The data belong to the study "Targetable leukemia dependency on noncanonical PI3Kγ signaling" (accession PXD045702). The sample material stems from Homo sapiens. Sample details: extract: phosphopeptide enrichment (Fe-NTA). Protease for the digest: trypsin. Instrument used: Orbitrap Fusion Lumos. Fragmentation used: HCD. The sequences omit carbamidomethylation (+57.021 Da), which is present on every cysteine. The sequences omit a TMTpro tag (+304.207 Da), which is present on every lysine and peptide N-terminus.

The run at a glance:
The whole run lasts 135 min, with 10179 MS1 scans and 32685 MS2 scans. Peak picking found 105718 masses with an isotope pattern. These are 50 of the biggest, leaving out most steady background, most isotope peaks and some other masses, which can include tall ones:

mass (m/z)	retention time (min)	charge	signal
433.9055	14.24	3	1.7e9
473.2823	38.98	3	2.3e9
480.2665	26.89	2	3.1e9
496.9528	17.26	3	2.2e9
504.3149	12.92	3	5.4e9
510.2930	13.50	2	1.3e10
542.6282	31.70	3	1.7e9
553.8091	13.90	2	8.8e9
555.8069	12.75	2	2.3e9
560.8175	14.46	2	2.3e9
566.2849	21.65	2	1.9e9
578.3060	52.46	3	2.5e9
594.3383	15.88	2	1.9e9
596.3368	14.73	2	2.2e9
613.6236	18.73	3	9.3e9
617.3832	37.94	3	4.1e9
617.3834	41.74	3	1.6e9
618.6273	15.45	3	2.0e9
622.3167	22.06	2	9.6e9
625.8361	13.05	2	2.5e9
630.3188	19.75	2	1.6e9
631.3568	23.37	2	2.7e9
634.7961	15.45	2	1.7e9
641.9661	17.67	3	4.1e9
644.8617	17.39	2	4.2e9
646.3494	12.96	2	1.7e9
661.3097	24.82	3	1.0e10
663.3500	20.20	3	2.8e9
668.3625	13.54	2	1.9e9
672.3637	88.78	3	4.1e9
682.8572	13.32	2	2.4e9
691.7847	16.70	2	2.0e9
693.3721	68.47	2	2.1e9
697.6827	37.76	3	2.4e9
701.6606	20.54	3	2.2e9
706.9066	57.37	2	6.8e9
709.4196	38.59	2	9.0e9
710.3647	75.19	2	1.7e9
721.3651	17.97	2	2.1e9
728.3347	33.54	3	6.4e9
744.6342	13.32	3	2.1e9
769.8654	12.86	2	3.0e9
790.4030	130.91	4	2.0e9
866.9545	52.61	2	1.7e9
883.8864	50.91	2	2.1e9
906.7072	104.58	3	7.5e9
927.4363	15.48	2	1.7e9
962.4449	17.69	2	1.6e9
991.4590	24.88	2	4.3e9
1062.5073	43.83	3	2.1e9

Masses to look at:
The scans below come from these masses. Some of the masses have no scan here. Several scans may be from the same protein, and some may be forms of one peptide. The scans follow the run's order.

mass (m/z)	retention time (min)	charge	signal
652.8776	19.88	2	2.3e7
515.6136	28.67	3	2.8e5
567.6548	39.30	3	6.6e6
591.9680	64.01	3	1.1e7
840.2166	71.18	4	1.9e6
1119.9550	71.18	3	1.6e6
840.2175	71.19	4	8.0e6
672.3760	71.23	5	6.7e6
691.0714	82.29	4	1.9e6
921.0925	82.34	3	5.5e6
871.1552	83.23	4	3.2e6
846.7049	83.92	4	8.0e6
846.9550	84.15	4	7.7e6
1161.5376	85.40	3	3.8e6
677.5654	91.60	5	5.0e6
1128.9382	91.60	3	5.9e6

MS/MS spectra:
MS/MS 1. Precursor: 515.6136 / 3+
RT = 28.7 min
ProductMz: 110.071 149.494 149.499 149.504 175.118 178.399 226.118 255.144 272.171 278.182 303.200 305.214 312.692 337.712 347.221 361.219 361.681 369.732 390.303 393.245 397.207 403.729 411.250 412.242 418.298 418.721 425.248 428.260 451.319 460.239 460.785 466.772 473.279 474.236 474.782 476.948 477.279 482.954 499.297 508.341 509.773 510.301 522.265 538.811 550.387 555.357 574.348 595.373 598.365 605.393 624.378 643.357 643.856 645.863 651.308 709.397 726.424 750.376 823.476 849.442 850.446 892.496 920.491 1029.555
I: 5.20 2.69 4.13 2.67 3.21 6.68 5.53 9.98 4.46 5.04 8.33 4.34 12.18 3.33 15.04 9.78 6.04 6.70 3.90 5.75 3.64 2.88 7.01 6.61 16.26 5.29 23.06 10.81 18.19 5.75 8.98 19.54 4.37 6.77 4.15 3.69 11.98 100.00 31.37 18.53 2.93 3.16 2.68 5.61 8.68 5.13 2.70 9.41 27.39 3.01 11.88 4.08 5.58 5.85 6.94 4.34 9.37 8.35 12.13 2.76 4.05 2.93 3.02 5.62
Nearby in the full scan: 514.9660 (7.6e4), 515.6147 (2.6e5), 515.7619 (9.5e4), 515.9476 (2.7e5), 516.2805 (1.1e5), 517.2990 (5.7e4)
Peak assignments:
175.118	y1 +R
272.171	y2 +P
428.260	y4 +GV
499.297	y5 +A
598.365	y6 +V
726.424	y7 +Q
823.476	y8 +P
412.242	y8++
418.298	b1 +I
555.357	b2 +H
278.182	b2++
361.681	b3++ +S[+79.9663]
474.236	b5++ +PQ
255.144	y2-NH3
709.397	y7-NH3
403.729	y8-NH3++
892.496	y9-H3PO4
1029.555	y10-H3PO4
624.378	b3-H3PO4
312.692	b3-H3PO4++
361.219	b4-H3PO4++
425.248	b5-H3PO4++
474.782	b6-H3PO4++
510.301	b7-H3PO4++
538.811	b8-H3PO4++
390.303	a1
482.954	prec-H3PO4+++
226.118	int. PQ
110.071	imm H
305.214	intact tag
Plausible peptides:
- IHS[+79.9663]PQVAGVPR (confidence 99%)

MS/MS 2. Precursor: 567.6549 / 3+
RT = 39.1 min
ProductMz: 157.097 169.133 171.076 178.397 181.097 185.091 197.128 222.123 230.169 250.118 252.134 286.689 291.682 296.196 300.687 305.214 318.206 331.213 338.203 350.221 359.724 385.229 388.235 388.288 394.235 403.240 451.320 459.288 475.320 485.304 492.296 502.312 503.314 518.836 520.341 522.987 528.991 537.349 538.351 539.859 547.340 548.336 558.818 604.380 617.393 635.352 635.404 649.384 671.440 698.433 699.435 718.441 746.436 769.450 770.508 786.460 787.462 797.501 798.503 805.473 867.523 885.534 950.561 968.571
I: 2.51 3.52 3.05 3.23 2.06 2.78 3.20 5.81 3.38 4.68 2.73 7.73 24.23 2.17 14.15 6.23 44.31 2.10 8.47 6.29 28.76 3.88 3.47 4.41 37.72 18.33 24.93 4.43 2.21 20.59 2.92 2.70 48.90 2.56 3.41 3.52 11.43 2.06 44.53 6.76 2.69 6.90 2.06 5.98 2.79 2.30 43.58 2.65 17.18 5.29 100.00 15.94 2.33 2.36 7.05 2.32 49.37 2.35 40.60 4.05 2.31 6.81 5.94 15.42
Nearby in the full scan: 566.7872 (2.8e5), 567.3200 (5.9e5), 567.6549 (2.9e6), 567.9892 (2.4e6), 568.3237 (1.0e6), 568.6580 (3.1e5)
Peak assignments:
451.320	y1 +K
538.351	y2 +S
635.404	y3 +P
318.206	y3++
503.314	b2 +PT
699.435	b4 +PV
798.503	b5 +V
885.534	b6 +S
520.341	y2-H2O
617.393	y3-H2O
718.441	y4-H3PO4
359.724	y4-H3PO4++
805.473	y5-H3PO4
403.240	y5-H3PO4++
502.312	y7-H3PO4++
485.304	b2-H2O
867.523	b6-H2O
968.571	b7-H3PO4
475.320	a2
671.440	a4
770.508	a5
157.097	int. PS-CO
169.133	int. PV-CO
185.091	int. PS
197.128	int. PV
296.196	int. PVV
305.214	intact tag
Plausible peptides:
- PTPVVST[+79.9663]PSK (confidence 99%)

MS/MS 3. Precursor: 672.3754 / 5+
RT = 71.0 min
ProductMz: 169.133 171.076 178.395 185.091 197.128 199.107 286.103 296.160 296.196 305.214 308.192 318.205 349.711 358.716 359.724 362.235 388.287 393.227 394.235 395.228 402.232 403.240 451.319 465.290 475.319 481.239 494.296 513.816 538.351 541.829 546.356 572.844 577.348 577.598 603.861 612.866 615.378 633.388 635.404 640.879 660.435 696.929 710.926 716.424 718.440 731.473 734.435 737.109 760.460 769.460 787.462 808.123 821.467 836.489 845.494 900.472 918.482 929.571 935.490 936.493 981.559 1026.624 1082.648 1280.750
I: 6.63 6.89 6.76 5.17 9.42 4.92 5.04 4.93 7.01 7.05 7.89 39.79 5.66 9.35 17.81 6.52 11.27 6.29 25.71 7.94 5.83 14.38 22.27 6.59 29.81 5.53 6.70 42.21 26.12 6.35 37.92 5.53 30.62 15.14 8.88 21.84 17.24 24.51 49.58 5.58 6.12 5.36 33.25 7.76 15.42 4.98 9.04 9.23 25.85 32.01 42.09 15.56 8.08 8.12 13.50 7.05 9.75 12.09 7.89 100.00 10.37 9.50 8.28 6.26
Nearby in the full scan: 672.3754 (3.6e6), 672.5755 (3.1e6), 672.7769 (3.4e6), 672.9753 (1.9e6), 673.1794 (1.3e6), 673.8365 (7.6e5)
Compared with scan 2, the neutral mass is about 1656.90 Da heavier. Shared peaks include scan 2's y1, y2, y3 and y3++.
Peak assignments:
451.319	y1 +K
538.351	y2 +S
635.404	y3 +P
318.205	y3++
808.123	y17+++
362.235	b1 +G
475.319	b2 +I
546.356	b3 +A
633.388	b4 +S
734.435	b5 +T
821.467	b6 +S
936.493	b7 +D
981.559	b14++
718.440	y4-H3PO4
359.724	y4-H3PO4++
403.240	y5-H3PO4++
615.378	b4-H2O
716.424	b5-H2O
918.482	b7-H2O
169.133	int. PV-CO
185.091	int. PS
197.128	int. PV
199.107	int. PT
296.160	int. PPT
296.196	int. PVV
395.228	int. PTPV
481.239	int. PPTAN
494.296	int. PTPVV
660.435	int. NIK
731.473	int. ANIK
929.571	int. PTANIK
305.214	intact tag
Plausible peptides:
- GIASTSDPPTANIKPTPVVST[+79.9663]PSK (confidence 98%)

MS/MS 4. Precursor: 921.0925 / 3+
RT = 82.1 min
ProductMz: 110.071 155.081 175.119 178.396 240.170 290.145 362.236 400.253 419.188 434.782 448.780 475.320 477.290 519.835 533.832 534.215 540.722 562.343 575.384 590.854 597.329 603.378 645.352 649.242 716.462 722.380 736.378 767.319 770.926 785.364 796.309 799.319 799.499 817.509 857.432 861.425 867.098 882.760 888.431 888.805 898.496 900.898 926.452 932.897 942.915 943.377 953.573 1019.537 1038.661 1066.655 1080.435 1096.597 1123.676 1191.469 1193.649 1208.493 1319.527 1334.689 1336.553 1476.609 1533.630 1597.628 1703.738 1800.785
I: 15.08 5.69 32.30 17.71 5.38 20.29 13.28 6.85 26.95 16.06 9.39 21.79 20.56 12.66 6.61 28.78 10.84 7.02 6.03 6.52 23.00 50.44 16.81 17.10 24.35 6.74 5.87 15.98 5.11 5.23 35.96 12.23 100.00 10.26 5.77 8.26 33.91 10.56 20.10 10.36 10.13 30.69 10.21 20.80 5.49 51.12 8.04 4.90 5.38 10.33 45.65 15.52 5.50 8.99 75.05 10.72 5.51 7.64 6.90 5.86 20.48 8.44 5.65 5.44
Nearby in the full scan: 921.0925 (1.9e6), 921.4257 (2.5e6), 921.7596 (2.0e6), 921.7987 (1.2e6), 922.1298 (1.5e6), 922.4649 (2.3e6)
Peak assignments:
175.119	y1 +R
290.145	y2 +D
419.188	y3 +E
534.215	y4 +D
649.242	y5 +D
796.309	y6 +F
943.377	y7 +F
1080.435	y8 +H
540.722	y8++
1208.493	y9 +Q
1336.553	y10 +Q
1597.628	y13 +GGM[+15.9949]
799.319	y13++
932.897	y16++ +PGI
362.236	b1 +G
475.320	b2 +L
603.378	b3 +Q
716.462	b4 +L
1191.469	y9-NH3
1319.527	y10-NH3
1476.609	y12-CH4SO
1533.630	y13-CH4SO
767.319	y13-CH4SO++
1703.738	y15-CH4SO
1800.785	y16-CH4SO
900.898	y16-CH4SO++
799.499	b5-H3PO4
953.573	b7-H3PO4
1066.655	b8-H3PO4
1123.676	b9-H3PO4
575.384	a3
888.431	prec-H3PO4+++
155.081	int. PG
110.071	imm H
Plausible peptides:
- GLQLT[+79.9663]PGIGGM[+15.9949]QQHFFDDEDR (confidence 99%)

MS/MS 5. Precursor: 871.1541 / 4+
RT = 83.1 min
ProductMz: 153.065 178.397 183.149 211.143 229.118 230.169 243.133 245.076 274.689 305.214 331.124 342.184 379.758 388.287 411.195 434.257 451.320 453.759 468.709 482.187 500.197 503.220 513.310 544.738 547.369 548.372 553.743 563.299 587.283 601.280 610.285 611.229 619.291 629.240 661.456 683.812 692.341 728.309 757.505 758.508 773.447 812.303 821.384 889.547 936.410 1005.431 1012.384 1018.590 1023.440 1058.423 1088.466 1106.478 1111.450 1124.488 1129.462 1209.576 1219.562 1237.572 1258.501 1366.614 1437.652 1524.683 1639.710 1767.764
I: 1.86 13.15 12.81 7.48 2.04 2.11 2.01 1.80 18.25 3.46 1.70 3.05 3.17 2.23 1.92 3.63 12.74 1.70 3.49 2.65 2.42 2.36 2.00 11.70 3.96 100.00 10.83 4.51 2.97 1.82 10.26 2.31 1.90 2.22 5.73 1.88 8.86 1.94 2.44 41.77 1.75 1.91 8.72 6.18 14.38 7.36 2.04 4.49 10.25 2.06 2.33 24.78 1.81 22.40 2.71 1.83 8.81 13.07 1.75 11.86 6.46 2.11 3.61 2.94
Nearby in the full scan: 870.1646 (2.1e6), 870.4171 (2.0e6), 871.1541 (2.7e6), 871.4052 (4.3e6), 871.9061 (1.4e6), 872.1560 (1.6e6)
Peak assignments:
451.320	y1 +K
548.372	y2 +P
274.689	y2++
661.456	y3 +L
758.508	y4 +P
379.758	y4++
889.547	y5 +M
1018.590	y6 +E
434.257	b1 +E
563.299	b2 +E
692.341	b3 +E
821.384	b4 +E
936.410	b5 +D
1023.440	b6 +S
1124.488	b7 +T
1237.572	b8 +I
1366.614	b9 +E
1437.652	b10 +A
1524.683	b11 +S
1639.710	b12 +D
1767.764	b13 +Q
1005.431	b6-H2O
1106.478	b7-H2O
1219.562	b8-H2O
1209.576	a8
183.149	int. PL-CO
211.143	int. PL
229.118	int. VE
243.133	int. IE
245.076	int. ED
331.124	int. SDQ
342.184	int. MPL
305.214	intact tag
Plausible peptides:
- EEEEDSTIEASDQVS[+79.9663]DDTVEMPLPK (confidence 70%)
- EEEEDSTIEASDQVSDDT[+79.9663]VEMPLPK (confidence 30%)

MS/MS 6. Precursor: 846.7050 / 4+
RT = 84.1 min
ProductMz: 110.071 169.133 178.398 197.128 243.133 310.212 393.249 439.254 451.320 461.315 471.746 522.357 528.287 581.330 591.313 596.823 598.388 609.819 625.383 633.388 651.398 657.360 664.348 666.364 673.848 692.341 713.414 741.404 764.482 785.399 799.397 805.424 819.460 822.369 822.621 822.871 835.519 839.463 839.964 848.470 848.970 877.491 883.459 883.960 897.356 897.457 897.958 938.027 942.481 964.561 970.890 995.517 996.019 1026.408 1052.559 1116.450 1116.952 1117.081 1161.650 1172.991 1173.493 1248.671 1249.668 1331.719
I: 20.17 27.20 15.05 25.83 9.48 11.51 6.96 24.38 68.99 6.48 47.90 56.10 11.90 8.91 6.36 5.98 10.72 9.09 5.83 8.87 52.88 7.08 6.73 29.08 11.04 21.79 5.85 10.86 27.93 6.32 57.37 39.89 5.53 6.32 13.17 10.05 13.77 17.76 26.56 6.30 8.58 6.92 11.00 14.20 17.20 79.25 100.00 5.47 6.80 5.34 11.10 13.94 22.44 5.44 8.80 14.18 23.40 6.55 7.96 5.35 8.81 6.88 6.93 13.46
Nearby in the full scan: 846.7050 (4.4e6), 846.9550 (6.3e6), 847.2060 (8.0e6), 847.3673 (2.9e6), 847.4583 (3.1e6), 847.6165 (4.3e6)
Peak assignments:
451.320	y1 +K
522.357	y2 +A
651.398	y3 +E
764.482	y4 +I
835.519	y5 +A
964.561	y6 +E
461.315	b1 +R
1161.650	b8
581.330	b8++
799.397	b12++
897.457	b14++ +PV
995.517	b16++ +PV
633.388	y3-H2O
1331.719	b10-H3PO4
666.364	b10-H3PO4++
848.470	b14-H3PO4++
310.212	int. PVI
393.249	int. PVPV
439.254	int. PVIE
848.970	b14-H3PO4++ isotope
897.958	b14++ isotope
996.019	b16++ isotope
Plausible peptides:
- RPSTSQTVST[+79.9663]PAPVPVIESTEAIEAK (confidence 85%)
- RPSTSQTVS[+79.9663]TPAPVPVIESTEAIEAK (confidence 15%)

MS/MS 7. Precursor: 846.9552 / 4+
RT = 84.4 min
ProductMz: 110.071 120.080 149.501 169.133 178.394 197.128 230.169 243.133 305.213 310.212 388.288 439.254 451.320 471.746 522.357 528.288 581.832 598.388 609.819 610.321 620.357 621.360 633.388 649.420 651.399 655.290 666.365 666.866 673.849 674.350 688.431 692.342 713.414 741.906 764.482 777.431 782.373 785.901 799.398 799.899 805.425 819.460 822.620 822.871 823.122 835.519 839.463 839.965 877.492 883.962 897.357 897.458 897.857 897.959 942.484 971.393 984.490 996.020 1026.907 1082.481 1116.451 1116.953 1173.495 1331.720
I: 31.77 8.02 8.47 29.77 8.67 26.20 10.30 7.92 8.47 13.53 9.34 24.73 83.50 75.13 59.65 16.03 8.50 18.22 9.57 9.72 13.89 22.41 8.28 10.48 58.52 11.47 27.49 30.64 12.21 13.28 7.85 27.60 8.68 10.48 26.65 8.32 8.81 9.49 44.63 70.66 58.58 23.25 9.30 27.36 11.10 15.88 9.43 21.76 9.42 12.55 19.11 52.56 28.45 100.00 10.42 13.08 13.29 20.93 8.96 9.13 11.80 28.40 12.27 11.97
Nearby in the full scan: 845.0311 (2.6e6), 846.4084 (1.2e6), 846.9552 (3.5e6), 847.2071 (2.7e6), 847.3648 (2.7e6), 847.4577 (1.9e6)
Peak assignments:
451.320	y1 +K
522.357	y2 +A
651.399	y3 +E
764.482	y4 +I
835.519	y5 +A
799.398	b12++
897.458	b14++ +PV
633.388	y3-H2O
1331.720	b10-H3PO4
666.365	b10-H3PO4++
310.212	int. PVI
439.254	int. PVIE
305.213	intact tag
666.866	b10-H3PO4++ isotope
799.899	b12++ isotope
897.959	b14++ isotope
Plausible peptides:
- RPSTSQTVST[+79.9663]PAPVPVIESTEAIEAK selected as M+1 (confidence 40%)
- RPSTSQTVS[+79.9663]TPAPVPVIESTEAIEAK selected as M+1 (confidence 25%)
- RPSTSQT[+79.9663]VSTPAPVPVIESTEAIEAK selected as M+1 (confidence 10%)
- RPSTS[+79.9663]QTVSTPAPVPVIESTEAIEAK selected as M+1 (confidence 5%)

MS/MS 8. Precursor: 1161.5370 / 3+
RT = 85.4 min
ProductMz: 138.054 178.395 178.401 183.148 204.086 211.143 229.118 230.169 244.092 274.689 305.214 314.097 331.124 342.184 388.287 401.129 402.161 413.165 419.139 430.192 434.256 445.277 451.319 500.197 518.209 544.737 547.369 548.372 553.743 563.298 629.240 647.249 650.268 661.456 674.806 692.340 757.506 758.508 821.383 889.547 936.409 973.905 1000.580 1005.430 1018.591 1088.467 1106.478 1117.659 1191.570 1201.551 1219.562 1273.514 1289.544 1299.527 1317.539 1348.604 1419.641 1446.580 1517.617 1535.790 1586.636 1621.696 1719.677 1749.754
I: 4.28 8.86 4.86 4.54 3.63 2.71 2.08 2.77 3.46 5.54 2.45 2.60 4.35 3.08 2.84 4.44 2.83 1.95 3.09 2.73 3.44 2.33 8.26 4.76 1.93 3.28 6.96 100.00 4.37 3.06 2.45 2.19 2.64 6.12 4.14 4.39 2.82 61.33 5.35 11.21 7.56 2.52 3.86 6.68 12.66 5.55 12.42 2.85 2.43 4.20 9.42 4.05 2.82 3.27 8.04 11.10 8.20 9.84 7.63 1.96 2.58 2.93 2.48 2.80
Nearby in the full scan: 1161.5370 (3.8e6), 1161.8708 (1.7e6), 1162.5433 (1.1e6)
Peak assignments:
451.319	y1 +K
548.372	y2 +P
274.689	y2++
661.456	y3 +L
758.508	y4 +P
889.547	y5 +M
445.277	y5++
1018.591	y6 +E
1117.659	y7 +V
1535.790	y11
434.256	b1 +E
563.298	b2 +E
692.340	b3 +E
821.383	b4 +E
936.409	b5 +D
1317.539	b8 +S[+79.9663]TI
1446.580	b9 +E
1517.617	b10 +A
1719.677	b12 +SD
1000.580	y6-H2O
1005.430	b6-H3PO4
1106.478	b7-H3PO4
1219.562	b8-H3PO4
1299.527	b8-H2O
1348.604	b9-H3PO4
1419.641	b10-H3PO4
1586.636	b11-H2O
1621.696	b12-H3PO4
1749.754	b13-H3PO4
1289.544	a8
183.148	int. PL-CO
211.143	int. PL
229.118	int. VE
244.092	int. DQ
331.124	int. SDQ
342.184	int. MPL
402.161	int. ASDQ
419.139	int. SDDT
430.192	int. SDQV
305.214	intact tag
Plausible peptides:
- EEEEDS[+79.9663]TIEASDQVSDDTVEMPLPK selected as M+1 (confidence 95%)

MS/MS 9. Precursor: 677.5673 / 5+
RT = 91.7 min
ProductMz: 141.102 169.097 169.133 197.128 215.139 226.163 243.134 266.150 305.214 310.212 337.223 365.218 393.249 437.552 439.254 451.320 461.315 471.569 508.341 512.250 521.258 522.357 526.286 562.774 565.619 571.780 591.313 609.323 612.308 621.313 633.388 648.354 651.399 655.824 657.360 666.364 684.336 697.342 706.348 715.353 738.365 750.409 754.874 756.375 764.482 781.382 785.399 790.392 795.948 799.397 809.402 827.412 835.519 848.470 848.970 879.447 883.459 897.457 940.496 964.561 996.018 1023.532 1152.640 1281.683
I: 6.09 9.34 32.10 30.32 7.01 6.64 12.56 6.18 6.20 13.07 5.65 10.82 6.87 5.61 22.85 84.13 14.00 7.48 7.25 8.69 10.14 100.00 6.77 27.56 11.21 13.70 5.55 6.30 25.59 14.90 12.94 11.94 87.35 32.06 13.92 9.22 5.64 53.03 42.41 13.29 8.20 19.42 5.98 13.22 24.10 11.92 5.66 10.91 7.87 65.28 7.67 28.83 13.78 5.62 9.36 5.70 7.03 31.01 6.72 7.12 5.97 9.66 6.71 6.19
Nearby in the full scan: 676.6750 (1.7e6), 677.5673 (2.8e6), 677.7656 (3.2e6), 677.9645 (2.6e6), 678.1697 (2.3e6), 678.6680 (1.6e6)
Peak assignments:
451.320	y1 +K
226.163	y1++
522.357	y2 +A
651.399	y3 +E
764.482	y4 +I
835.519	y5 +A
964.561	y6 +E
1152.640	y8 +ST
1281.683	y9 +E
795.948	y12++ +PVI
461.315	b1 +R
521.258	b6++
571.780	b7++ +T
621.313	b8++ +V
715.353	b10++ +ST
799.397	b12++ +PA
897.457	b14++ +PV
633.388	y3-H2O
365.218	b4-NH3++
512.250	b6-H2O++
562.774	b7-H2O++
612.308	b8-H2O++
655.824	b9-H2O++
666.364	b10-H3PO4++
706.348	b10-H2O++
754.874	b11-H2O++
750.409	b12-H3PO4++
790.392	b12-H2O++
848.470	b14-H3PO4++
141.102	int. PA-CO
169.097	int. PA
169.133	int. PV-CO
197.128	int. PV
215.139	int. IE-CO
243.134	int. IE
266.150	int. PAP
310.212	int. PVI
393.249	int. PVPV
439.254	int. PVIE
526.286	int. PVIES
305.214	intact tag
848.970	b14-H3PO4++ isotope
Plausible peptides:
- RPSTS[+79.9663]QTVSTPAPVPVIESTEAIEAK (confidence 45%)
- RPS[+79.9663]TSQTVSTPAPVPVIESTEAIEAK (confidence 25%)
- RPST[+79.9663]SQTVSTPAPVPVIESTEAIEAK (confidence 20%)
- RPSTSQT[+79.9663]VSTPAPVPVIESTEAIEAK (confidence 5%)

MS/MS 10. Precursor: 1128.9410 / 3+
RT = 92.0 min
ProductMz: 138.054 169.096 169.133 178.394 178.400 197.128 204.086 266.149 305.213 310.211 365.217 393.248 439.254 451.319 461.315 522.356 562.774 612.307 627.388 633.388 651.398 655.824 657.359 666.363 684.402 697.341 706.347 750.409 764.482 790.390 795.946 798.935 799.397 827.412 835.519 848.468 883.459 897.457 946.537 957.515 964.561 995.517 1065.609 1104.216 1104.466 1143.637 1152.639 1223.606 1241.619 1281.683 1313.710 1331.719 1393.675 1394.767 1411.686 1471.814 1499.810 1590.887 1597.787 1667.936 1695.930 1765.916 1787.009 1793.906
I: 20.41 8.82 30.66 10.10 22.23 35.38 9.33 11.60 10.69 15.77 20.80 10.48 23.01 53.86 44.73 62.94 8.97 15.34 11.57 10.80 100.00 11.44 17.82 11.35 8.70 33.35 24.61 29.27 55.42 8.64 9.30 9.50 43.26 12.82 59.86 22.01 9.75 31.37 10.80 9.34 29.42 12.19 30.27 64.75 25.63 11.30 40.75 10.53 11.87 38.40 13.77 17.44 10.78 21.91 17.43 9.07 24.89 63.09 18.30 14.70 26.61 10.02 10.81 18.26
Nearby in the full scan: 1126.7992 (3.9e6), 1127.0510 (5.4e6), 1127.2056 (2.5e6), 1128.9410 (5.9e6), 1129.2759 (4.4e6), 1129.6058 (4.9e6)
Peak assignments:
451.319	y1 +K
522.356	y2 +A
651.398	y3 +E
764.482	y4 +I
835.519	y5 +A
964.561	y6 +E
1065.609	y7 +T
1152.639	y8 +S
1281.683	y9 +E
1394.767	y10 +I
1590.887	y12 +PV
795.946	y12++
1787.009	y14 +PV
461.315	b1 +R
1241.619	b8
1597.787	b12
799.397	b12++
1793.906	b14 +PV
897.457	b14++
995.517	b16++ +PV
633.388	y3-H2O
627.388	b3-H3PO4
562.774	b7-H2O++
1143.637	b8-H3PO4
1223.606	b8-H2O
612.307	b8-H2O++
655.824	b9-H2O++
1331.719	b10-H3PO4
1411.686	b10-H2O
666.363	b10-H3PO4++
706.347	b10-H2O++
1499.810	b12-H3PO4
750.409	b12-H3PO4++
790.390	b12-H2O++
798.935	b13-H3PO4++
1695.930	b14-H3PO4
848.468	b14-H3PO4++
1765.916	a14
169.096	int. PA
169.133	int. PV-CO
197.128	int. PV
266.149	int. PAP
310.211	int. PVI
365.217	int. PAPV
393.248	int. PVPV
439.254	int. PVIE
305.213	intact tag
Plausible peptides:
- RPS[+79.9663]TSQTVSTPAPVPVIESTEAIEAK selected as M+1 (confidence 40%)
- RPSTS[+79.9663]QTVSTPAPVPVIESTEAIEAK selected as M+1 (confidence 35%)
- RPST[+79.9663]SQTVSTPAPVPVIESTEAIEAK selected as M+1 (confidence 15%)
- RPSTSQT[+79.9663]VSTPAPVPVIESTEAIEAK selected as M+1 (confidence 5%)

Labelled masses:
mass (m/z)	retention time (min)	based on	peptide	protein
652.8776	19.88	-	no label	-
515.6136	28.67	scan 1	IHS[+79.9663]PQVAGVPR	TPR
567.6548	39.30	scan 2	PTPVVST[+79.9663]PSK	TPR
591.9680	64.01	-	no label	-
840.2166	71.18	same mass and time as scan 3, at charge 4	GIASTSDPPTANIKPTPVVST[+79.9663]PSK	TPR
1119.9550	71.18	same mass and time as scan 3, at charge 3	GIASTSDPPTANIKPTPVVST[+79.9663]PSK	TPR
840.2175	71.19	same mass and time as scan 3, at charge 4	GIASTSDPPTANIKPTPVVST[+79.9663]PSK	TPR
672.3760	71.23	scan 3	GIASTSDPPTANIKPTPVVST[+79.9663]PSK	TPR
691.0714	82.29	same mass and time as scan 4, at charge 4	GLQLT[+79.9663]PGIGGM[+15.9949]QQHFFDDEDR	TPR
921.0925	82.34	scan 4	GLQLT[+79.9663]PGIGGM[+15.9949]QQHFFDDEDR	TPR
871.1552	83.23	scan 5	EEEEDSTIEASDQVS[+79.9663]DDTVEMPLPK (site uncertain)	TPR
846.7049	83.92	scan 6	RPSTSQTVST[+79.9663]PAPVPVIESTEAIEAK (site uncertain)	TPR
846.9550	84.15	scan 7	RPSTSQTVST[+79.9663]PAPVPVIESTEAIEAK selected as M+1 (site uncertain)	TPR
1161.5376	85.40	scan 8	EEEEDS[+79.9663]TIEASDQVSDDTVEMPLPK selected as M+1	TPR
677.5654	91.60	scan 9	RPSTS[+79.9663]QTVSTPAPVPVIESTEAIEAK (site uncertain)	TPR
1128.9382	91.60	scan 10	RPS[+79.9663]TSQTVSTPAPVPVIESTEAIEAK selected as M+1 (site uncertain)	TPR

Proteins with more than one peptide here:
- Scans 1, 2, 3, 4, 5, 6, 7, 8, 9 and 10: 6 peptides of Nucleoprotein TPR (TPR, P12270). These scans cover residues 644-669, 1657-1680, 1833-1857, 2112-2132 and 2153-2163 of its 2363 residues.